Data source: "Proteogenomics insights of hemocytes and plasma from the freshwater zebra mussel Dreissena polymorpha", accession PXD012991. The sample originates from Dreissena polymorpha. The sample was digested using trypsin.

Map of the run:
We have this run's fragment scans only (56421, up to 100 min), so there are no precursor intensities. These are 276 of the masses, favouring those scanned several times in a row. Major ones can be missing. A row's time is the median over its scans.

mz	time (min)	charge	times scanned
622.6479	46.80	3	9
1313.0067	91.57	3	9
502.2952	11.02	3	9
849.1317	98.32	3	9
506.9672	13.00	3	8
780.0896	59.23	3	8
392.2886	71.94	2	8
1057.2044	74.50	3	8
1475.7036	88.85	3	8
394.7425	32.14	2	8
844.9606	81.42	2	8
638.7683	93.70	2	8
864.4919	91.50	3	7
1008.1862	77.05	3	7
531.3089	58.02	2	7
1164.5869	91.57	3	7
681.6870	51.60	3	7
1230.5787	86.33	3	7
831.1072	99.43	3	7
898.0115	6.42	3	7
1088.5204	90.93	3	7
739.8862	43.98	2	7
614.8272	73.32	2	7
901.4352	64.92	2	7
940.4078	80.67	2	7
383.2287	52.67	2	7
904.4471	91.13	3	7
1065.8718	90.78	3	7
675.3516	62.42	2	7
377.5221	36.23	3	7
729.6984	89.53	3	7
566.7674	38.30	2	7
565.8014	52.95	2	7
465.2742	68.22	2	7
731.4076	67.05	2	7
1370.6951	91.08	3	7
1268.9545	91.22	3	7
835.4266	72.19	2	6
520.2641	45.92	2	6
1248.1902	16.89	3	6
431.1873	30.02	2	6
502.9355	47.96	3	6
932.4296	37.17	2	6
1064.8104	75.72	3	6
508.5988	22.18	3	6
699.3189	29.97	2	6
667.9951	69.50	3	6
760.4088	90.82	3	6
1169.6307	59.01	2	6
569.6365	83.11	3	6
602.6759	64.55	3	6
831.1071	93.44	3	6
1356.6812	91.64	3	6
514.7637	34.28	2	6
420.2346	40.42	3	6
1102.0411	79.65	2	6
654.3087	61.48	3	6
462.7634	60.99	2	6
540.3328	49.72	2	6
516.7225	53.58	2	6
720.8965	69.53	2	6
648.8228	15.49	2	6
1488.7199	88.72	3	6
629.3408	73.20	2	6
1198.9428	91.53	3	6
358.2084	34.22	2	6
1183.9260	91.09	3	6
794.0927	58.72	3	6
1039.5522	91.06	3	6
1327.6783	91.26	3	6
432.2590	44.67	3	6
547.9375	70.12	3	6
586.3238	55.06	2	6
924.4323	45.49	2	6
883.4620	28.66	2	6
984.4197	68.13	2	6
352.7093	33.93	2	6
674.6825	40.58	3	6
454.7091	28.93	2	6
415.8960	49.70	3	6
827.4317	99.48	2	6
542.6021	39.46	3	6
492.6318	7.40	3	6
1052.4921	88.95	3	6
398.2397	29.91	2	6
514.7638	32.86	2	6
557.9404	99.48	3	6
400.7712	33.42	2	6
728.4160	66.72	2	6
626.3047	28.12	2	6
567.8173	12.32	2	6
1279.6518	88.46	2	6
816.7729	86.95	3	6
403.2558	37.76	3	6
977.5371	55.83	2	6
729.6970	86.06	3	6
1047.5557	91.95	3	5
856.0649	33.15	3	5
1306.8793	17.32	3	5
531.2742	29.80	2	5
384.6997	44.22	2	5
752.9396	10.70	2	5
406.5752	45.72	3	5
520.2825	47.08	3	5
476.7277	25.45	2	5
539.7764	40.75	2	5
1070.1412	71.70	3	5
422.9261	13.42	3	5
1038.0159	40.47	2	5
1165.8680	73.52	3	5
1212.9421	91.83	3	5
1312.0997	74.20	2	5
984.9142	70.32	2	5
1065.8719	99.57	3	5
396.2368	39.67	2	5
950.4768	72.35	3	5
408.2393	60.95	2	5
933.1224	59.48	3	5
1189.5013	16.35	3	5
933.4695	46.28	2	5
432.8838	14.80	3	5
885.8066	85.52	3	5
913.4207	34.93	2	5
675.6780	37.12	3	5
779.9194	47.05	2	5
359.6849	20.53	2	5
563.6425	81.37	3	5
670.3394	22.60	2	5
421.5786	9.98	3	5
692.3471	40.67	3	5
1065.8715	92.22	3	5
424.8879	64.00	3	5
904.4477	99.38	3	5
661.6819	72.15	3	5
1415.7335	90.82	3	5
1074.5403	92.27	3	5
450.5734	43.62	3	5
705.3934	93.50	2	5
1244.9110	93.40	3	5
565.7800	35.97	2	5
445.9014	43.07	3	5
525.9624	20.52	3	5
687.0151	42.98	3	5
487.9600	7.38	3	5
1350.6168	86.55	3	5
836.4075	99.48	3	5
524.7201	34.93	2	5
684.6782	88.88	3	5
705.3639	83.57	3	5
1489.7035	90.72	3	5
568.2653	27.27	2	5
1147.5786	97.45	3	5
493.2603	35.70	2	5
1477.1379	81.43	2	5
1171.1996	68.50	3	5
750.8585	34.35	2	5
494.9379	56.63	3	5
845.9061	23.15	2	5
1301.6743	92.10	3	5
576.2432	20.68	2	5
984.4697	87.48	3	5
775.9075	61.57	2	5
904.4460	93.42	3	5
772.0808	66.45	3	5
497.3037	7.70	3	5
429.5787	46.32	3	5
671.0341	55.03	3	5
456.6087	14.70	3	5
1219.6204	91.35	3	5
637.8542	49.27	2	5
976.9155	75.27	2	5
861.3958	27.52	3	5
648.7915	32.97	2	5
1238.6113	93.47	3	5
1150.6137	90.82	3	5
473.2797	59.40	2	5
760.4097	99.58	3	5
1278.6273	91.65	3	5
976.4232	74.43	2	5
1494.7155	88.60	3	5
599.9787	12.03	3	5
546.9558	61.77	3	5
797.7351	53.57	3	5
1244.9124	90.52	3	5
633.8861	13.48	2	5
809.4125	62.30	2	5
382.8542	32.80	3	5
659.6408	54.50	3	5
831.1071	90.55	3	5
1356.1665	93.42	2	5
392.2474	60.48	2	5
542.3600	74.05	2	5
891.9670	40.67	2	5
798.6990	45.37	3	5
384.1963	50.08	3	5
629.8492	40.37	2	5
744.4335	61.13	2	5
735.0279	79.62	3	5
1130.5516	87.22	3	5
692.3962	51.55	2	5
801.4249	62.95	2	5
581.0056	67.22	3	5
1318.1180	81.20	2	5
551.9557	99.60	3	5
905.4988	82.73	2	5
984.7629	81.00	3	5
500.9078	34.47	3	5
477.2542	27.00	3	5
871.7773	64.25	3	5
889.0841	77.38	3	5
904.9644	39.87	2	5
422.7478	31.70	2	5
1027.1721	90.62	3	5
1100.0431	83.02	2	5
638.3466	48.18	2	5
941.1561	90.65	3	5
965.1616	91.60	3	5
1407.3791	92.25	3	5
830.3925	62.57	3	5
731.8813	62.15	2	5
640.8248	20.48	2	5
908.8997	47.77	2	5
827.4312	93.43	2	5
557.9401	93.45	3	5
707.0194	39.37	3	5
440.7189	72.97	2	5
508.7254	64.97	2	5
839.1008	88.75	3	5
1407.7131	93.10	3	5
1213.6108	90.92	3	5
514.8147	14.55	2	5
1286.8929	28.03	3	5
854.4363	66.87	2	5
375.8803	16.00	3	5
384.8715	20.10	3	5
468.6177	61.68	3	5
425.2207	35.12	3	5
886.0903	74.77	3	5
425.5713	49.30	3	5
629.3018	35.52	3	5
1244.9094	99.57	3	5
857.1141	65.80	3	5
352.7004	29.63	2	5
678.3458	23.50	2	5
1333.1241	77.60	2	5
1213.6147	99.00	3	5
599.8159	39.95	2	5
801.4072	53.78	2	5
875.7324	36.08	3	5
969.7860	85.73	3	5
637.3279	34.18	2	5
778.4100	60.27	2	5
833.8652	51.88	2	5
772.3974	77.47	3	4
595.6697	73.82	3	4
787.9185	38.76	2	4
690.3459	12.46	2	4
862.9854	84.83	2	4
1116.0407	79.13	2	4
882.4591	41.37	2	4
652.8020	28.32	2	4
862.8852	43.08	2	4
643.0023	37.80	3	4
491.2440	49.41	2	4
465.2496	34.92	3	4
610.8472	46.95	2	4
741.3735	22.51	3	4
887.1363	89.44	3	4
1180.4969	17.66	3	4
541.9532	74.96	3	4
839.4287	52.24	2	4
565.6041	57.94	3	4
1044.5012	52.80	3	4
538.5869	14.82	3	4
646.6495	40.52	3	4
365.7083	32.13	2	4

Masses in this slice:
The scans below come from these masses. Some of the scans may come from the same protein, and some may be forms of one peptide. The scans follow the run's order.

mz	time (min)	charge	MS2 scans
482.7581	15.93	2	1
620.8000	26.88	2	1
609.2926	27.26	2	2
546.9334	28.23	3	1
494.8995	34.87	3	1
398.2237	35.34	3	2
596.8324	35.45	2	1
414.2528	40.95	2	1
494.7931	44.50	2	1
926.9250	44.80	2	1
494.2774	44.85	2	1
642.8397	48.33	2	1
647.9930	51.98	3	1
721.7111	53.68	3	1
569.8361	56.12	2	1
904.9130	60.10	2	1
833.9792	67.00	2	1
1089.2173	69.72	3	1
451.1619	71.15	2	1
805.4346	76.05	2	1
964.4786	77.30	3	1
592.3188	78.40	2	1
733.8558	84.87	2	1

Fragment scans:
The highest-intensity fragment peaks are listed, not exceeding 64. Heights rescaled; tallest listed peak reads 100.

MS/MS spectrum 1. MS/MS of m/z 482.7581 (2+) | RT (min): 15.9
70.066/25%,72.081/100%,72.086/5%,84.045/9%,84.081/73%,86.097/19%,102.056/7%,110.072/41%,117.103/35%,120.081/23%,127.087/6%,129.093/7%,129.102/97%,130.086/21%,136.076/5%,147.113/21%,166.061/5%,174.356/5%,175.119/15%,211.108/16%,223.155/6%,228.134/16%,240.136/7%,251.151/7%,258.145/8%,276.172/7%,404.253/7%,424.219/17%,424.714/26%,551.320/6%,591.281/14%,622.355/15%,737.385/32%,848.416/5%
Match: VQDAFKEK (0.99)
Ions assigned: 72.081 = imm. V | 84.045 = imm. E-18 | 84.081 = imm. K-17 | 102.056 = imm. E | 120.081 = imm. F | 129.102 = y1-18 | 130.086 = y1-17 | 147.113 = y1 | 211.108 = b2-17 | 228.134 = b2 | 258.145 = y2-18 | 276.172 = int. FK | 404.253 = y3 | 424.219 = y7-18^2 | 424.714 = y7-17^2 | 551.320 = y4 | 622.355 = y5 | 737.385 = y6 | 848.416 = y7-17

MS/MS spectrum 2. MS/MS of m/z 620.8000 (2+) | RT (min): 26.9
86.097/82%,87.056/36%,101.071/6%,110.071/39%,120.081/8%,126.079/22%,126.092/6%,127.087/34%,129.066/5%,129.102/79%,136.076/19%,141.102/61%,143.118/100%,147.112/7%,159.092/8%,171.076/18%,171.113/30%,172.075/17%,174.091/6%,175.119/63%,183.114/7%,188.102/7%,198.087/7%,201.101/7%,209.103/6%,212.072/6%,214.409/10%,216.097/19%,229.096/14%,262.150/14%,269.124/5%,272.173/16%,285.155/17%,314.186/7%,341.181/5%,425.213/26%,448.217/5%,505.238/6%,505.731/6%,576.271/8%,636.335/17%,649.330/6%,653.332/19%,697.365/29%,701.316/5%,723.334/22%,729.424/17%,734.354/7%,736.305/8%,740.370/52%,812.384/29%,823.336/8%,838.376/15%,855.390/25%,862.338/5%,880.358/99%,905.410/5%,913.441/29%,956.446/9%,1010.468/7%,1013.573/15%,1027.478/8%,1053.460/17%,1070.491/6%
Match: GLNTDSGK[+43.0058]YSR (0.90)
Ions assigned: 86.097 = imm. L/I | 87.056 = imm. N | 136.076 = imm. Y | 143.118 = a2 | 171.113 = b2 | 175.119 = y1 | 262.150 = y2 | 285.155 = b3 | 425.213 = y3 | 653.332 = y5 | 723.334 = y6-17 | 740.370 = y6 | 838.376 = y7-17 | 855.390 = y7 | 956.446 = y8 | 1053.460 = y9-17 | 1070.491 = y9

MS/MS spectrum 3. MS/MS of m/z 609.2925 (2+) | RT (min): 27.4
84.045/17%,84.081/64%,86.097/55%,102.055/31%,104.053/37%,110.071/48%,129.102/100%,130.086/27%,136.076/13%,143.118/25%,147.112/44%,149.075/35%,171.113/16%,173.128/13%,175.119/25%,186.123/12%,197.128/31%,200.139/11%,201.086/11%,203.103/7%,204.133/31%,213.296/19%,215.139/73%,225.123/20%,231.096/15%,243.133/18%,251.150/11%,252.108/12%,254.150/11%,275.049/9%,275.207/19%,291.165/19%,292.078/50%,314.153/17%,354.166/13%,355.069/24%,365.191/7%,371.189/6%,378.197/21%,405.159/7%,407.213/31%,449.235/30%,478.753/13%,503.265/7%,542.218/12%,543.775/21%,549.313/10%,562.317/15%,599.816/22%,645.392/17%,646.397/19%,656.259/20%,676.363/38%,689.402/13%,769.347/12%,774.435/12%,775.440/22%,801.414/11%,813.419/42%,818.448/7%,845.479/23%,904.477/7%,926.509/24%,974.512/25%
Match: MC[+57.0215]LHNIASSGK (0.99)
Ions assigned: 84.081 = imm. K-17 | 86.097 = imm. L/I | 104.053 = imm. M | 110.071 = imm. H | 129.102 = y1-18 | 130.086 = y1-17 | 147.112 = y1 | 186.123 = y2-18 | 204.133 = y2 | 225.123 = y5^2 | 251.150 = int. LH | 252.108 = int. HN | 291.165 = y3 | 292.078 = b2 | 365.191 = int. LHN | 378.197 = y4 | 405.159 = b3 | 407.213 = y8^2 | 449.235 = y5 | 542.218 = b4 | 543.775 = y10^2 | 562.317 = y6 | 656.259 = b5 | 676.363 = y7 | 769.347 = b6 | 813.419 = y8 | 926.509 = y9

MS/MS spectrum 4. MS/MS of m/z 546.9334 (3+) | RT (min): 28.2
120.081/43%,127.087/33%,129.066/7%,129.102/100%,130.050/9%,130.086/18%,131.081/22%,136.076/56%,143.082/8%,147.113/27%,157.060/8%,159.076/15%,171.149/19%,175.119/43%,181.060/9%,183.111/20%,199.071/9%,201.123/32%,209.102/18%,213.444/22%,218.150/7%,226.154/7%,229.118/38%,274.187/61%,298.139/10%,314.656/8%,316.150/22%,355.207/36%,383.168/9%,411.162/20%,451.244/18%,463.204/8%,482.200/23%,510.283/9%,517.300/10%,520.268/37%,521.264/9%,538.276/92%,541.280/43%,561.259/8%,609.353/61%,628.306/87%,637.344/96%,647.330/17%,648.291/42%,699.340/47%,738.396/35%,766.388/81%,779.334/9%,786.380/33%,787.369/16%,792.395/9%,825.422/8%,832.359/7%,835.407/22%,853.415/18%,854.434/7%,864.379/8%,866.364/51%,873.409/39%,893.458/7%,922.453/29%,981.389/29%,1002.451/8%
Match: RFFSVESSASGEHAK (0.99)
Ions assigned: 120.081 = imm. F | 129.102 = y1-18 | 130.086 = y1-17 | 131.081 = int. SA-28 | 147.113 = y1 | 159.076 = int. SA | 201.123 = y2-17 | 209.102 = int. HA | 218.150 = y2 | 229.118 = int. VE | 298.139 = int. SVE-18 | 314.656 = y6^2 | 316.150 = int. SVE | 355.207 = y3 | 411.162 = int. SGEH | 451.244 = b3 | 510.283 = a4 | 520.268 = b4-18 | 538.276 = b4 | 541.280 = y5 | 609.353 = a5 | 628.306 = y6 | 637.344 = b5 | 699.340 = y7 | 738.396 = a6 | 766.388 = b6 | 786.380 = y8 | 825.422 = a7 | 835.407 = b7-18 | 853.415 = b7 | 873.409 = y9 | 922.453 = b8-18 | 1002.451 = y10

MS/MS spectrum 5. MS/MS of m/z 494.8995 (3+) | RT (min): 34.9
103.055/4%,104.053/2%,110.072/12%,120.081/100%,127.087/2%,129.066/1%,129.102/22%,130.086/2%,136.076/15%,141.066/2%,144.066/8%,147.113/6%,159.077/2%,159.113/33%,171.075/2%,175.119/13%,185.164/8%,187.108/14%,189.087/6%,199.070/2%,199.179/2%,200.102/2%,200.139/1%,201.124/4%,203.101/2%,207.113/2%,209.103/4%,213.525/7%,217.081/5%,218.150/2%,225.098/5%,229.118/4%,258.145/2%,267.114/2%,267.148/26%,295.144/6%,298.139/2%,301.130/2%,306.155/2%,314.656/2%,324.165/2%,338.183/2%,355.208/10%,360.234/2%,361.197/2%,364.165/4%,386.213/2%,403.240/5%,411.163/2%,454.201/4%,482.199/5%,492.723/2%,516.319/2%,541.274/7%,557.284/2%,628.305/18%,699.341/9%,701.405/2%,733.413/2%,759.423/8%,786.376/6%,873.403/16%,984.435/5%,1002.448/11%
Relative to scan 4, this peptide measures about 156.10 Da lighter. Recurring here: that scan's y3, y5, y6, y6^2, y7, y8, y9 and y10. Shifted by that mass: that scan's b3 to 295.144 (b2 here).
Match: FFSVESSASGEHAK (0.99)
Ions assigned: 110.072 = imm. H | 120.081 = imm. F | 129.102 = y1-18 | 130.086 = y1-17 | 141.066 = int. SA-18 | 147.113 = y1 | 159.077 = int. SA | 159.113 = int. SV-28 | 187.108 = int. SV | 189.087 = int. ES-28 | 199.070 = int. ES-18 | 200.139 = y2-18 | 201.124 = y2-17 | 209.103 = int. HA | 217.081 = int. ES | 218.150 = y2 | 229.118 = int. VE | 267.148 = a2 | 295.144 = b2 | 314.656 = y6^2 | 338.183 = y3-17 | 355.208 = y3 | 364.165 = b3-18 | 411.163 = int. SGEH | 492.723 = y10-18^2 | 541.274 = y5 | 628.305 = y6 | 699.341 = y7 | 786.376 = y8 | 873.403 = y9 | 984.435 = y10-18 | 1002.448 = y10

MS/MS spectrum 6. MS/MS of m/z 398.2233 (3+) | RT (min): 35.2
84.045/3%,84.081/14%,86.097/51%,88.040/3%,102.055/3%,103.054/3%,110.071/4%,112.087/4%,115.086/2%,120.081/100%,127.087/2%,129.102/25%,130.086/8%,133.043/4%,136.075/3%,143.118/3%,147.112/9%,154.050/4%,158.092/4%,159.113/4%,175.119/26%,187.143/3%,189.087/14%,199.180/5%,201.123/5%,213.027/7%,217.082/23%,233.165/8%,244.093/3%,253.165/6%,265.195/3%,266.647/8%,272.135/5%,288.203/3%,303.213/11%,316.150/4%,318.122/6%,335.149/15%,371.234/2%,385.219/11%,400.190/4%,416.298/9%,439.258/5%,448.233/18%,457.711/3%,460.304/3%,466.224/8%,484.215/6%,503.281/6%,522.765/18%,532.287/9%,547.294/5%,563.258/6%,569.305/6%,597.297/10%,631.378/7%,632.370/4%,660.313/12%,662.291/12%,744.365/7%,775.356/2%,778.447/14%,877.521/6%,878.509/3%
Match: VSEVFKDQLK (0.99)
Ions assigned: 84.045 = imm. E-18 | 84.081 = imm. K-17 | 86.097 = imm. L/I | 88.040 = imm. D | 102.055 = imm. E | 120.081 = imm. F | 129.102 = y1-18 | 130.086 = y1-17 | 147.112 = y1 | 159.113 = a2 | 316.150 = b3 | 371.234 = y3-17 | 439.258 = y7^2 | 503.281 = y4 | 547.294 = y9^2 | 631.378 = y5 | 778.447 = y6 | 877.521 = y7
Probable second peptide in the scan: FLRDPDIC[+57.0215]R (3+, m/z 397.87): 175.119 = y1 | 335.149 = y2 | 448.233 = y3 | 532.287 = b4 | 563.258 = y4 | 660.313 = y5 | 744.365 = b6

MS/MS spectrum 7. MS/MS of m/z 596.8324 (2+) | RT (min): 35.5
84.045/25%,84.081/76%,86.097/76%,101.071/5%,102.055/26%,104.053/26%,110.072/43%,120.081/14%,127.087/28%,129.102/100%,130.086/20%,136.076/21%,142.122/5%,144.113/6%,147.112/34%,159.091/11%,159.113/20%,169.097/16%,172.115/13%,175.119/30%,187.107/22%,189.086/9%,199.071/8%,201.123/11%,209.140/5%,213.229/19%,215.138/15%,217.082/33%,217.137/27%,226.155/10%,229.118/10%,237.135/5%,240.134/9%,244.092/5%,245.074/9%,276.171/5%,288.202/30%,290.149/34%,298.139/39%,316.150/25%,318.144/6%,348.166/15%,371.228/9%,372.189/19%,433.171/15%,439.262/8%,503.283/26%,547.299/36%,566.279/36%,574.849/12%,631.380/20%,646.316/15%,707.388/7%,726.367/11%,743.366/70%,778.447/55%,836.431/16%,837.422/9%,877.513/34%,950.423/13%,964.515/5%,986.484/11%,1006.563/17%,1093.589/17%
Same neutral mass as scan 6, at another charge and at about the same time. Recurring here: that scan's b3, y1, y4, y5, y6, y7, y7^2 and y9^2.
Match: VSEVFKDQLK (0.99)
Ions assigned: 84.045 = imm. E-18 | 84.081 = imm. K-17 | 86.097 = imm. L/I | 101.071 = imm. Q | 102.055 = imm. E | 120.081 = imm. F | 129.102 = y1-18 | 130.086 = y1-17 | 147.112 = y1 | 159.113 = a2 | 169.097 = b2-18 | 187.107 = b2 | 298.139 = b3-18 | 316.150 = b3 | 371.228 = y3-17 | 372.189 = int. KDQ | 439.262 = y7^2 | 503.283 = y4 | 547.299 = y9^2 | 631.380 = y5 | 778.447 = y6 | 877.513 = y7 | 1006.563 = y8 | 1093.589 = y9

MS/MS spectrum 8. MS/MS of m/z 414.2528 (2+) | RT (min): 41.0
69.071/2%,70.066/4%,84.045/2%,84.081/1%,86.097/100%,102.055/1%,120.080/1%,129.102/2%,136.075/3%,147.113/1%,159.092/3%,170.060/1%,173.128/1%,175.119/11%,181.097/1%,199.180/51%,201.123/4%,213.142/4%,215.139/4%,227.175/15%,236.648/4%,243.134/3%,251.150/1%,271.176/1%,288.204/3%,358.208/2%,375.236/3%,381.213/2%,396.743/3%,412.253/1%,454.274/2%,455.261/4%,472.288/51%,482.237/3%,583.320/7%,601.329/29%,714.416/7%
Match: LLEPSLR (0.50); or IIEPSLR (0.50)
Ions assigned under the best match: 70.066 = imm. P | 84.045 = imm. E-18 | 86.097 = imm. L/I | 102.055 = imm. E | 173.128 = int. SL-28 | 175.119 = y1 | 199.180 = a2 | 201.123 = int. SL | 215.139 = int. LE-28 | 227.175 = b2 | 236.648 = y4^2 | 243.134 = int. LE | 271.176 = y2-17 | 288.204 = y2 | 358.208 = y3-17 | 375.236 = y3 | 454.274 = y4-18 | 455.261 = y4-17 | 472.288 = y4 | 583.320 = y5-18 | 601.329 = y5 | 714.416 = y6

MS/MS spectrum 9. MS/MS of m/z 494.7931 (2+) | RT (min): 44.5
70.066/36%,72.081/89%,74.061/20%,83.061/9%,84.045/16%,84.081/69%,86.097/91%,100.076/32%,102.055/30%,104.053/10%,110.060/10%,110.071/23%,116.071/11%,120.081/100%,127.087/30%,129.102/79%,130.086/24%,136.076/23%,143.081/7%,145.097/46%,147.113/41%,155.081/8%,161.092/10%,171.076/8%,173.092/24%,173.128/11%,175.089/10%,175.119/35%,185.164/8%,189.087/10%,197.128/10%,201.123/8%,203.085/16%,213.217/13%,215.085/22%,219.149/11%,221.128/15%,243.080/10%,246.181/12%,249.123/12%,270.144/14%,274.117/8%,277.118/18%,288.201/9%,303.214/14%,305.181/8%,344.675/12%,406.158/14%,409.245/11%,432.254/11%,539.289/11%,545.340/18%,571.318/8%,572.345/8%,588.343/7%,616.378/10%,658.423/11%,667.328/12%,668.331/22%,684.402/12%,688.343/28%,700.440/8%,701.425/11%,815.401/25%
Match: STVLK[+43.0058]ELR (0.75); or something else (0.25)
Ions assigned: 72.081 = imm. V | 74.061 = imm. T | 84.045 = imm. E-18 | 86.097 = imm. L/I | 102.055 = imm. E | 161.092 = a2 | 171.076 = b2-18 | 175.119 = y1 | 189.087 = b2 | 270.144 = b3-18 | 288.201 = y2 | 571.318 = y4-17 | 572.345 = b5 | 588.343 = y4 | 684.402 = y5-17 | 701.425 = y5

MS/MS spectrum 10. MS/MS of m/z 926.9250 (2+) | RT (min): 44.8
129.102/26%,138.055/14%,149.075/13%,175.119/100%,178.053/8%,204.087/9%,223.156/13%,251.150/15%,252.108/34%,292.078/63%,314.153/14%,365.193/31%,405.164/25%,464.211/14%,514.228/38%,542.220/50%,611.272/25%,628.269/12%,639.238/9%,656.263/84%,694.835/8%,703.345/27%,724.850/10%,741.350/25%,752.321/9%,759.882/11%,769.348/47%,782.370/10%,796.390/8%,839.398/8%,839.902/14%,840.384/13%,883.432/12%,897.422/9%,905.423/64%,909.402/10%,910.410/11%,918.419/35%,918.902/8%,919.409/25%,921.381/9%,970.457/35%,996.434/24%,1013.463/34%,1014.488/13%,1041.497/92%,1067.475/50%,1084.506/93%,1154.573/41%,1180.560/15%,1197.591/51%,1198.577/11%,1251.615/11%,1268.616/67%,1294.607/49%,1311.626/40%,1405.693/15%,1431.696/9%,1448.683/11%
Compared with scan 3, the neutral mass is about 635.26 Da heavier. The peaks in common include scan 3's b2, b3, b4, b5 and b6. Moved by the same mass: scan 3's y2 to 839.398 (y7 here), y4 to 1013.463 (y9 here), y5 to 1084.506 (y10 here), y6 to 1197.591 (y11 here), y7 to 1311.626 (y12 here).
Match: MC[+57.0215]LHNIASSGK[+43.0058]FSSDR (0.85); or something else (0.15)
Ions assigned: 175.119 = y1 | 223.156 = int. LH-28 | 251.150 = int. LH | 252.108 = int. HN | 292.078 = b2 | 365.193 = int. LHN | 405.164 = b3 | 464.211 = y4 | 514.228 = a4 | 542.220 = b4 | 611.272 = y5 | 628.269 = a5 | 639.238 = b5-17 | 656.263 = b5 | 724.850 = y13^2 | 741.350 = a6 | 752.321 = b6-17 | 769.348 = b6 | 839.398 = y7 | 840.384 = b7 | 909.402 = b8-18 | 910.410 = b8-18 M+1 | 996.434 = b9-18 | 1013.463 = y9 | 1067.475 = y10-17 | 1084.506 = y10 | 1180.560 = y11-17 | 1197.591 = y11 | 1294.607 = y12-17 | 1311.626 = y12 | 1448.683 = y13

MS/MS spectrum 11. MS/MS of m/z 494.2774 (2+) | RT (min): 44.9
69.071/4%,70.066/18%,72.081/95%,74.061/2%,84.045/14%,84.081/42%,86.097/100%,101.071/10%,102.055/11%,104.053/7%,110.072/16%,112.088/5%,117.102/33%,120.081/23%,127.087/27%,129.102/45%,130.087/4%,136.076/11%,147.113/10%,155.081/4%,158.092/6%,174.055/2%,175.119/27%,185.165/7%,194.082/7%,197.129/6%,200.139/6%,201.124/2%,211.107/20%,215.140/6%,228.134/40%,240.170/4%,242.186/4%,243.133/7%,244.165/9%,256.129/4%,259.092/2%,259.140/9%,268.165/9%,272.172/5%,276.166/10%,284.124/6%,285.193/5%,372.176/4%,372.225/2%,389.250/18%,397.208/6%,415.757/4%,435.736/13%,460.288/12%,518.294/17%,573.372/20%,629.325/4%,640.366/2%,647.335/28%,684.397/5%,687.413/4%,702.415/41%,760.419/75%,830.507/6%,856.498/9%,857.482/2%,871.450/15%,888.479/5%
Match: VQLEELTR (0.99)
Ions assigned: 72.081 = imm. V | 74.061 = imm. T | 84.045 = imm. E-18 | 86.097 = imm. L/I | 101.071 = imm. Q | 102.055 = imm. E | 112.088 = imm. R-17 | 158.092 = y1-17 | 175.119 = y1 | 197.129 = int. LT-18 | 200.139 = a2 | 211.107 = b2-17 | 215.140 = int. LT | 228.134 = b2 | 243.133 = int. LE | 259.092 = int. EE | 259.140 = y2-17 | 276.166 = y2 | 372.176 = int. LEE | 372.225 = y3-17 | 389.250 = y3 | 435.736 = y7-18^2 | 518.294 = y4 | 629.325 = y5-18 | 647.335 = y5 | 760.419 = y6 | 871.450 = y7-17 | 888.479 = y7

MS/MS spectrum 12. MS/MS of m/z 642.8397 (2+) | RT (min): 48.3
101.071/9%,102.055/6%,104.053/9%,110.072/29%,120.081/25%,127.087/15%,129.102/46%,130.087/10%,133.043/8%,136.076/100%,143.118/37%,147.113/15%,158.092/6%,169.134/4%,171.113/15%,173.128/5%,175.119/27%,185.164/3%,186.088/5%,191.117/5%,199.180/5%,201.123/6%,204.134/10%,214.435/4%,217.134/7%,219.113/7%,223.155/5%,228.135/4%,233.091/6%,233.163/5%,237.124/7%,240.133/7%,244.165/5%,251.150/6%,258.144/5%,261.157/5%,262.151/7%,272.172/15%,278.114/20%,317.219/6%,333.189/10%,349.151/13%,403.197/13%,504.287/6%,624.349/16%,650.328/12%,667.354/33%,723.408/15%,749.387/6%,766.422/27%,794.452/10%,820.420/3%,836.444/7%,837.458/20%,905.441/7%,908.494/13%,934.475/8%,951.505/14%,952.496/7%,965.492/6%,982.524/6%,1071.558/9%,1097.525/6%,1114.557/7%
Match: GIYNAVYK[+43.0058]ASR (0.90)
Ions assigned: 136.076 = imm. Y | 143.118 = a2 | 158.092 = y1-17 | 171.113 = b2 | 175.119 = y1 | 186.088 = int. NA | 262.151 = y2 | 278.114 = int. YN | 333.189 = y3 | 349.151 = int. YNA | 504.287 = y4 | 650.328 = y5-17 | 667.354 = y5 | 766.422 = y6 | 837.458 = y7 | 934.475 = b8-18 | 951.505 = y8 | 952.496 = b8 | 1114.557 = y9

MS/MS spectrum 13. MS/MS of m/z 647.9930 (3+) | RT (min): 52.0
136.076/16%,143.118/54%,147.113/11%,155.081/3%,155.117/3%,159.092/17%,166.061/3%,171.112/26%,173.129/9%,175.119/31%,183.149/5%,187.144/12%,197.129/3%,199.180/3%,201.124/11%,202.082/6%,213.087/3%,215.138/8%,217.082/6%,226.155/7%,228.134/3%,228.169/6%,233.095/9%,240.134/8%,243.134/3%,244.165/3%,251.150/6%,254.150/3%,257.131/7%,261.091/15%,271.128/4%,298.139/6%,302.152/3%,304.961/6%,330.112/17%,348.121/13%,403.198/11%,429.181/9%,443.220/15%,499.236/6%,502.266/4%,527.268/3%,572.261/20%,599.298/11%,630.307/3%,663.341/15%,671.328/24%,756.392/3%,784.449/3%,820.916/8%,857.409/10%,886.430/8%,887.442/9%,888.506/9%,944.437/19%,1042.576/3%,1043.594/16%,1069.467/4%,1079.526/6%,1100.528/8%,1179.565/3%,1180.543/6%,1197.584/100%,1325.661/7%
Match: AVMESVKPGVSWVEMHR (0.99)
Ions assigned: 143.118 = a2 | 155.081 = int. PG | 159.092 = imm. W | 171.112 = b2 | 175.119 = y1 | 217.082 = int. ES | 226.155 = int. KP | 228.169 = int. VK | 233.095 = int. ME-28 | 254.150 = int. PGV | 261.091 = int. ME | 302.152 = b3 | 330.112 = int. MES-18 | 348.121 = int. MES | 443.220 = y3 | 572.261 = y4 | 599.298 = y10^2 | 663.341 = y11^2 | 671.328 = y5 | 756.392 = y13^2 | 820.916 = y14^2 | 857.409 = y6 | 886.430 = y15^2 | 944.437 = y7 | 1100.528 = y9 | 1179.565 = y10-18 | 1180.543 = y10-17 | 1197.584 = y10 | 1325.661 = y11

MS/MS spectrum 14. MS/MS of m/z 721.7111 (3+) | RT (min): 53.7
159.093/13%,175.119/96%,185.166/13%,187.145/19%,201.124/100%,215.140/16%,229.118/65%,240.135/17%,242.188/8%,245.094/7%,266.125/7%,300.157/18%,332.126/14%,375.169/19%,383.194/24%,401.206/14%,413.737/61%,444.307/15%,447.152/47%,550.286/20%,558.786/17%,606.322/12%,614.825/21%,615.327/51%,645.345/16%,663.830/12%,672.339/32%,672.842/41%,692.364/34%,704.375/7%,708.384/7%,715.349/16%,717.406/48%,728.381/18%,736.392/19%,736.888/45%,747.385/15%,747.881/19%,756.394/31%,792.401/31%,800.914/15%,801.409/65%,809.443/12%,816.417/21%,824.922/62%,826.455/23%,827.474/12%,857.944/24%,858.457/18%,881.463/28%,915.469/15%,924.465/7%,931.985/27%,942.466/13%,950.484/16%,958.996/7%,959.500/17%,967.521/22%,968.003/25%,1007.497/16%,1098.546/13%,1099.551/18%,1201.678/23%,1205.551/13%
Match: DLATIHQLC[+57.0215]ATHLEDLRR via the M+1 peak (0.90)
Ions assigned: 175.119 = y1 | 201.124 = a2 | 229.118 = b2 | 300.157 = b3 | 383.194 = b4-18 | 401.206 = b4 | 444.307 = y3 | 645.345 = y16^3 | 672.339 = b12-18^2 | 672.842 = b12-18^2 M+1 | 692.364 = y11^2 | 747.385 = y12-18^2 | 747.881 = y12-17^2 | 756.394 = y12^2 | 816.417 = y13-17^2 | 824.922 = y13^2 | 881.463 = y14^2 | 931.985 = y15^2 | 958.996 = y16-17^2 | 959.500 = y16-17^2 M+1 | 967.521 = y16^2

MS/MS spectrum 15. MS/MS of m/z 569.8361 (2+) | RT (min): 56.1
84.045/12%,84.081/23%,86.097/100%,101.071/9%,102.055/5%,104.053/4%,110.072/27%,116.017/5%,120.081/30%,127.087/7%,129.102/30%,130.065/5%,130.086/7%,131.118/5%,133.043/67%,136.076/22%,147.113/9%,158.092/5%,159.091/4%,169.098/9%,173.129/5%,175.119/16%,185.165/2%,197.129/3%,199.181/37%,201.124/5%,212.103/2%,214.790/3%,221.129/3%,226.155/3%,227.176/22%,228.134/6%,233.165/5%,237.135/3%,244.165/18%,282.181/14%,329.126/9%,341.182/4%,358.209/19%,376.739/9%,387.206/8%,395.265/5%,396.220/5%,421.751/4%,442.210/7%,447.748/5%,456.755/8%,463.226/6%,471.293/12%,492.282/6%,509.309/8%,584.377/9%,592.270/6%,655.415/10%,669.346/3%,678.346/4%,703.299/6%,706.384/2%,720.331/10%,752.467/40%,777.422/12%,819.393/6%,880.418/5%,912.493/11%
Match: LLC[+57.0215]PAIINPK (0.99)
Ions assigned: 84.081 = imm. K-17 | 86.097 = imm. L/I | 129.102 = y1-18 | 130.086 = y1-17 | 133.043 = imm. C(cam) | 147.113 = y1 | 169.098 = int. PA | 199.181 = a2 | 212.103 = int. NP | 226.155 = y2-18 | 227.176 = b2 | 244.165 = y2 | 282.181 = int. PAI | 329.126 = int. C[+57.0215]PA | 341.182 = y3-17 | 358.209 = y3 | 376.739 = y7^2 | 387.206 = b3 | 395.265 = int. PAII | 442.210 = int. LC[+57.0215]PA | 456.755 = y8^2 | 471.293 = y4 | 509.309 = int. PAIIN | 584.377 = y5 | 655.415 = y6 | 752.467 = y7 | 912.493 = y8
Probable second peptide in the scan: VGAHVLEAIVQESNSR (3+, m/z 570.30): 175.119 = y1 | 228.134 = b3 | 463.226 = y4 | 592.270 = y5 | 706.384 = b7 | 720.331 = y6 | 777.422 = b8 | 819.393 = y7

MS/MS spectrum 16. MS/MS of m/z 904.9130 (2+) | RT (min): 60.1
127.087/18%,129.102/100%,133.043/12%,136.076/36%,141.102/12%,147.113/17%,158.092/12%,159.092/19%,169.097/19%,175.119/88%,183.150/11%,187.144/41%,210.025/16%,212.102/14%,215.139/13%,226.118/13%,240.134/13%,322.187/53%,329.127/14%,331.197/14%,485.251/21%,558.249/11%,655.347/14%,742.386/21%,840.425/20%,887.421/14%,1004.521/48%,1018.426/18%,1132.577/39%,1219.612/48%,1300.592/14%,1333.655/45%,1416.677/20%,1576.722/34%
Match: APC[+57.0215]M[+15.9949]NSQVYSGIFYR (0.99)
Ions assigned: 133.043 = imm. C(cam) | 136.076 = imm. Y | 141.102 = a2 | 158.092 = y1-17 | 169.097 = b2 | 175.119 = y1 | 329.127 = b3 | 485.251 = y3 | 742.386 = y6 | 1004.521 = y8 | 1132.577 = y9 | 1219.612 = y10 | 1333.655 = y11 | 1576.722 = y13-64

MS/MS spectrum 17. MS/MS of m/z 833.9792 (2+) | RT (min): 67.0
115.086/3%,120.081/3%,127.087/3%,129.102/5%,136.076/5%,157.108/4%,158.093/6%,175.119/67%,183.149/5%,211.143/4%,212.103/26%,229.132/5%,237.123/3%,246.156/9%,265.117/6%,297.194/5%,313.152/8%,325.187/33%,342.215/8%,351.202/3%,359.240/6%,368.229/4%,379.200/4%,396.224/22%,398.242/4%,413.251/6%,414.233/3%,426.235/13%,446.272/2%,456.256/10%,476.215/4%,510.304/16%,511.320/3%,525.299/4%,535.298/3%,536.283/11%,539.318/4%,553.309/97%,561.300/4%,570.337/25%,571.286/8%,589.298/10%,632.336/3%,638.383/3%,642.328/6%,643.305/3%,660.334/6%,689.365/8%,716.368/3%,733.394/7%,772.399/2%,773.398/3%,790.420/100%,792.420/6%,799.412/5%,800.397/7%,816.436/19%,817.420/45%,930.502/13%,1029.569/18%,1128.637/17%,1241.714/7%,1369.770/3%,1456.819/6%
Match: IPSGAIVVLQGGEAVTR (0.99)
Ions assigned: 157.108 = y1-18 | 158.093 = y1-17 | 175.119 = y1 | 183.149 = a2 | 211.143 = b2 | 313.152 = int. PSGA | 398.242 = a5 | 426.235 = b5 | 446.272 = y4 | 511.320 = a6 | 525.299 = int. PSGAIV | 539.318 = b6 | 632.336 = y6 | 638.383 = b7 | 689.365 = y7 | 799.412 = y8-18 | 800.397 = y8-17 | 817.420 = y8 | 930.502 = y9 | 1029.569 = y10 | 1128.637 = y11 | 1241.714 = y12 | 1369.770 = y14 | 1456.819 = y15

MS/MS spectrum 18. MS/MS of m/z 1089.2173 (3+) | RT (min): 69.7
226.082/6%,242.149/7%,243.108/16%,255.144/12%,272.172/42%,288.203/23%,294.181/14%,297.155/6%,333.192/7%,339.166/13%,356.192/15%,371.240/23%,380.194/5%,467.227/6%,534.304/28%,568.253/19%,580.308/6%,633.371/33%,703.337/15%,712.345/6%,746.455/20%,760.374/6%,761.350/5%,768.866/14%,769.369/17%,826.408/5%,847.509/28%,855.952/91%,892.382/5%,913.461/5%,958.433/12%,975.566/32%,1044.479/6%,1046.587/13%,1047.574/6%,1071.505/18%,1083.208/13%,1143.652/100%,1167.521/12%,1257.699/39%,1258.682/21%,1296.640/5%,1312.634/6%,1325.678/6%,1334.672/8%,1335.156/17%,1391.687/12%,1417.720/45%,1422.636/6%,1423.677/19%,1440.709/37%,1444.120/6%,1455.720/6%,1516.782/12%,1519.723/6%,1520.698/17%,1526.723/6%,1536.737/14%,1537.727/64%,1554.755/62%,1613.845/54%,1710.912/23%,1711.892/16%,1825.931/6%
Match: QNLQITIRDENDNPPVC[+57.0215]NPAQTIVYVPR via the M+1 peak (0.75); or QNLQITIRDENDN[+0.9840]PPVC[+57.0215]NPAQTIVYVPR (0.05); or something else (0.20)
Ions assigned under the best match: 226.082 = b2-17 | 242.149 = int. LQ | 243.108 = b2 | 255.144 = y2-17 | 272.172 = y2 | 294.181 = int. PPV | 297.155 = int. PAQ | 339.166 = b3-17 | 356.192 = b3 | 371.240 = y3 | 467.227 = b4-17 | 534.304 = y4 | 568.253 = int. PPVC[+57.0215]N | 580.308 = b5-17 | 633.371 = y5 | 712.345 = b12-17^2 | 746.455 = y6 | 768.866 = b13-18^2 | 769.369 = b13-17^2 | 826.408 = b14^2 | 847.509 = y7 | 855.952 = y15^2 | 975.566 = y8 | 1046.587 = y9 | 1083.208 = prec-17^3 | 1143.652 = y10 | 1257.699 = y11 | 1325.678 = b11 | 1334.672 = y23^2 | 1417.720 = y12 | 1423.677 = b12-17 | 1440.709 = b12 | 1516.782 = y13 | 1536.737 = b13-18 | 1537.727 = b13-17 | 1554.755 = b13 | 1613.845 = y14 | 1710.912 = y15

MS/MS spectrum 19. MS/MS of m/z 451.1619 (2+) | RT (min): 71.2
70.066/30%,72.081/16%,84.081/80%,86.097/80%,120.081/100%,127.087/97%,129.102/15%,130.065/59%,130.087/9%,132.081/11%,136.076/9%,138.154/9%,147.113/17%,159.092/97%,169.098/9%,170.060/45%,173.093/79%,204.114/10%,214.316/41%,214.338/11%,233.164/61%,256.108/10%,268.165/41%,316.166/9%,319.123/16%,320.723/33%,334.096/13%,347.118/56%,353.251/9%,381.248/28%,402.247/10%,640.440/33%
Match: not identified

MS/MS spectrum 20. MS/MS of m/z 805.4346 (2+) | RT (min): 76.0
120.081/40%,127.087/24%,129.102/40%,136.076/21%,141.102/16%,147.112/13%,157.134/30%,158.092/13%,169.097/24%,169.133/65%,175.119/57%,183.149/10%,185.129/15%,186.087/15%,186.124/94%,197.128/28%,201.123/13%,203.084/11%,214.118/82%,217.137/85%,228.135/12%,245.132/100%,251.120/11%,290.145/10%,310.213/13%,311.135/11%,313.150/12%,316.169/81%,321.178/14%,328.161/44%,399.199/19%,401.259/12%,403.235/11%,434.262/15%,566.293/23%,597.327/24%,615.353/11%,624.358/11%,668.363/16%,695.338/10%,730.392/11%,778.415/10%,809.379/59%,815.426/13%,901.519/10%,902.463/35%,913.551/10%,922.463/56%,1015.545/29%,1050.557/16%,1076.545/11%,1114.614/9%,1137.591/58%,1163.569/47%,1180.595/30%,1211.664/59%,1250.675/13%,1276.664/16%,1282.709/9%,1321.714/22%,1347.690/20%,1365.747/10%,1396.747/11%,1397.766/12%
Match: NVNAPVISFAYLSSK (0.99)
Ions assigned: 120.081 = imm. F | 129.102 = y1-18 | 136.076 = imm. Y | 147.112 = y1 | 186.124 = a2 | 214.118 = b2 | 310.213 = int. PVI | 311.135 = b3-17 | 321.178 = y3 | 328.161 = b3 | 399.199 = b4 | 434.262 = y4 | 597.327 = y5 | 615.353 = int. PVISFA | 668.363 = y6 | 778.415 = b8-17 | 815.426 = y7 | 902.463 = y8 | 1015.545 = y9 | 1114.614 = y10 | 1211.664 = y11 | 1282.709 = y12 | 1396.747 = y13

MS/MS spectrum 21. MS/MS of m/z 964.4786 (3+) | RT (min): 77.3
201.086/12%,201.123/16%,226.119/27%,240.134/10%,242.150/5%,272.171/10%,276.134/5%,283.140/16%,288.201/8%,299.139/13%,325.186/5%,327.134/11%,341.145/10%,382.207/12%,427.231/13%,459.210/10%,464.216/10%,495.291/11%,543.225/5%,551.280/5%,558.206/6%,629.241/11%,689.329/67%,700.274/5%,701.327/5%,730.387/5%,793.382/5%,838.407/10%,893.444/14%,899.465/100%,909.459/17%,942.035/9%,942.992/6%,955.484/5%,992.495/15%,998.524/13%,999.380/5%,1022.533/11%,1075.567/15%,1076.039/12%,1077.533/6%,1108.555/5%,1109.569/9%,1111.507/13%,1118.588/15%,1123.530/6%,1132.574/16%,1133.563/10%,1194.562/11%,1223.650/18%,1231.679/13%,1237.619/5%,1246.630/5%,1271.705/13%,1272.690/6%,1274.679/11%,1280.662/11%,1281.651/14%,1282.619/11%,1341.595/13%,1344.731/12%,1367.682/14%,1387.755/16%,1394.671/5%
Match: TVEEIEKYMAEASQGPQVPLPQDMAK via the M+2 peak (0.98)
Ions assigned: 201.123 = b2 | 283.140 = int. QGP | 325.186 = int. PQV | 341.145 = int. PQD | 382.207 = int. GPQV | 459.210 = b4 | 464.216 = y4 | 543.225 = int. PQDMA | 551.280 = int. PLPQD | 689.329 = y6 | 701.327 = b6 | 899.465 = y8 | 992.495 = b8 | 998.524 = y9 | 1109.569 = y10-17 | 1123.530 = b9 | 1194.562 = b10 | 1223.650 = y11 | 1280.662 = y12 | 1394.671 = b12

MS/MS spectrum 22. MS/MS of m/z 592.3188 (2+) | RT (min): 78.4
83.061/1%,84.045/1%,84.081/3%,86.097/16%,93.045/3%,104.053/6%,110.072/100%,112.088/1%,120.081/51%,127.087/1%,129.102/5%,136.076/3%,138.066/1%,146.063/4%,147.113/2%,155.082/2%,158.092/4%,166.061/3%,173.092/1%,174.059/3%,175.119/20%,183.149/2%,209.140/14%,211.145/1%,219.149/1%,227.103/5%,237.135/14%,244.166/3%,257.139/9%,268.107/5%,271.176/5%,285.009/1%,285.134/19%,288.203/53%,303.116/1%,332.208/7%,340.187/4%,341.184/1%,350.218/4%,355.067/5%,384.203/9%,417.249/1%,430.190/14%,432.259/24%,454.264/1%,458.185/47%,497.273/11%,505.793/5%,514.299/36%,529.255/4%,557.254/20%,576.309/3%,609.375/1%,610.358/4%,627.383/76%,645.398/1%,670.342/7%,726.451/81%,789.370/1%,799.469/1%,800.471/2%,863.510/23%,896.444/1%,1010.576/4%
Match: [+42.0106]-MFHVLPEIR (0.99)
Ions assigned: 84.045 = imm. E-18 | 86.097 = imm. L/I | 104.053 = imm. M | 110.072 = imm. H | 112.088 = imm. R-17 | 120.081 = imm. F | 146.063 = a1 | 158.092 = y1-17 | 174.059 = b1 | 175.119 = y1 | 183.149 = int. LP-28 | 209.140 = int. HV-28 | 211.145 = int. LP | 227.103 = int. PE | 237.135 = int. HV | 257.139 = int. FH-28 | 271.176 = y2-17 | 285.134 = int. FH | 288.203 = y2 | 303.116 = b2-18 | 340.187 = int. LPE | 350.218 = int. HVL | 384.203 = b6^2 | 417.249 = y3 | 430.190 = a3 | 432.259 = y7^2 | 458.185 = b3 | 497.273 = y4-17 | 505.793 = y8^2 | 514.299 = y4 | 557.254 = b4 | 609.375 = y5-18 | 610.358 = y5-17 | 627.383 = y5 | 670.342 = b5 | 726.451 = y6 | 863.510 = y7 | 1010.576 = y8

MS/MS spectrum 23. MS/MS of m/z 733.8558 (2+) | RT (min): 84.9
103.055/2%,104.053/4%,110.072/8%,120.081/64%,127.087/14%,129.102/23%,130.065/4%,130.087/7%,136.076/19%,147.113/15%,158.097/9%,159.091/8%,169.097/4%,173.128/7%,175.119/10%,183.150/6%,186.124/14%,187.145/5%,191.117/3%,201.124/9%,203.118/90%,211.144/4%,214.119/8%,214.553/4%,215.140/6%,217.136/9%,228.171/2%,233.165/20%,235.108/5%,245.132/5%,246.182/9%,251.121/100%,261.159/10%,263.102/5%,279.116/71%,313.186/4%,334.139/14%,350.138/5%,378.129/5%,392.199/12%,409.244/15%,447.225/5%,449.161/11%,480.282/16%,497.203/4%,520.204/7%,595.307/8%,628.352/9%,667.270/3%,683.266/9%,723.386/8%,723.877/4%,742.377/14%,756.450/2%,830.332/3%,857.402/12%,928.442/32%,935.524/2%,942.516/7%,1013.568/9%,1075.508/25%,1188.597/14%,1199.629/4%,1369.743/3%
Match: FMLFADFDAYVK (0.99)
Ions assigned: 104.053 = imm. M | 120.081 = imm. F | 129.102 = y1-18 | 130.087 = y1-17 | 136.076 = imm. Y | 147.113 = y1 | 217.136 = int. ML-28 | 228.171 = y2-18 | 233.165 = int. LF-28 | 235.108 = int. AY | 245.132 = int. ML | 246.182 = y2 | 251.121 = a2 | 261.159 = int. LF | 263.102 = int. DF | 279.116 = b2 | 334.139 = int. FAD | 350.138 = int. DAY | 378.129 = int. DFD | 392.199 = b3 | 409.244 = y3 | 447.225 = int. LFAD | 480.282 = y4 | 497.203 = int. FDAY | 595.307 = y5 | 742.377 = y6 | 857.402 = y7 | 928.442 = y8 | 1075.508 = y9 | 1188.597 = y10

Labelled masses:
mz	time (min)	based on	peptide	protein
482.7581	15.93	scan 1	VQDAFKEK	Uncharacterized protein (A0A9D4HLR2)
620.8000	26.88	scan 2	GLNTDSGK[+43.0058]YSR	Xaa-Pro dipeptidase (A0A9D4IG83)
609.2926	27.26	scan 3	MC[+57.0215]LHNIASSGK	Alpha-1,4 glucan phosphorylase (A0A9D4KVI1)
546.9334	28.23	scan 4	RFFSVESSASGEHAK	Uncharacterized protein (A0A9D4HLR2)
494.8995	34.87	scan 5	FFSVESSASGEHAK	Uncharacterized protein (A0A9D4HLR2)
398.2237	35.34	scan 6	VSEVFKDQLK	Alpha-1,4 glucan phosphorylase (A0A9D4KVI1)
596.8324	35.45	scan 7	VSEVFKDQLK	Alpha-1,4 glucan phosphorylase (A0A9D4KVI1)
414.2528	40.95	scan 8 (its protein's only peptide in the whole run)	LLEPSLR (I or L uncertain)	Uncharacterized protein (A0A9D4JT57) (rests on one peptide)
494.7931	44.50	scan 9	STVLK[+43.0058]ELR (uncertain)	Ras GTPase-activating protein 1 (A0A9D4KEG4), if the peptide is right
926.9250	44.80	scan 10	MC[+57.0215]LHNIASSGK[+43.0058]FSSDR	Alpha-1,4 glucan phosphorylase (A0A9D4KVI1)
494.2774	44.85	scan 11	VQLEELTR	Xaa-Pro dipeptidase (A0A9D4IG83)
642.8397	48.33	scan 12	GIYNAVYK[+43.0058]ASR	Xaa-Pro dipeptidase (A0A9D4IG83)
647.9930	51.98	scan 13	AVMESVKPGVSWVEMHR	Xaa-Pro dipeptidase (A0A9D4IG83)
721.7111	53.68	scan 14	DLATIHQLC[+57.0215]ATHLEDLRR via the M+1 peak	Ras GTPase-activating protein 1 (A0A9D4KEG4)
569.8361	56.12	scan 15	LLC[+57.0215]PAIINPK	Ras GTPase-activating protein 1 (A0A9D4KEG4)
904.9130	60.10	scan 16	APC[+57.0215]M[+15.9949]NSQVYSGIFYR	Uncharacterized protein (A0A9D4HLR2)
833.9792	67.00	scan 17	IPSGAIVVLQGGEAVTR	Xaa-Pro dipeptidase (A0A9D4IG83)
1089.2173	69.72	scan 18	QNLQITIRDENDNPPVC[+57.0215]NPAQTIVYVPR via the M+1 peak (uncertain)	Uncharacterized protein (A0A9D4HLR2), if the peptide is right
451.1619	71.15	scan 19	no label	-
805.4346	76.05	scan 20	NVNAPVISFAYLSSK	Uncharacterized protein (A0A9D4HLR2)
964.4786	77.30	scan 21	TVEEIEKYMAEASQGPQVPLPQDMAK via the M+2 peak	Xaa-Pro dipeptidase (A0A9D4IG83)
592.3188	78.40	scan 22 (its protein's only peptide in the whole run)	[+42.0106]-MFHVLPEIR	Uncharacterized protein (A0A9D3YUJ4) (rests on one peptide)
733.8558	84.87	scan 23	FMLFADFDAYVK	Alpha-1,4 glucan phosphorylase (A0A9D4KVI1)

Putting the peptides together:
- Scans 1, 4, 5, 16 and 20: 5 peptides of Uncharacterized protein (DPMN_050942, A0A9D4HLR2). These scans cover residues 649-663, 682-696, 1029-1036 and 1039-1053 of its 1067 residues. Scan 18 may belong here too.
- Scans 2, 11, 12, 13, 17 and 21: 6 peptides of Xaa-Pro dipeptidase (DPMN_175637, A0A9D4IG83). These scans cover residues 41-57, 150-160, 305-332, 337-344 and 472-497 of its 500 residues.
- Scans 3, 6, 7, 10 and 23: 4 peptides of Alpha-1,4 glucan phosphorylase (DPMN_089197, A0A9D4KVI1). These scans cover residues 691-702, 707-716 and 720-735 of its 774 residues.
- Scans 14 and 15: 2 peptides of Ras GTPase-activating protein 1 (DPMN_111117, A0A9D4KEG4). These scans cover residues 418-427 and 506-523 of its 555 residues. Scan 9 may belong here too.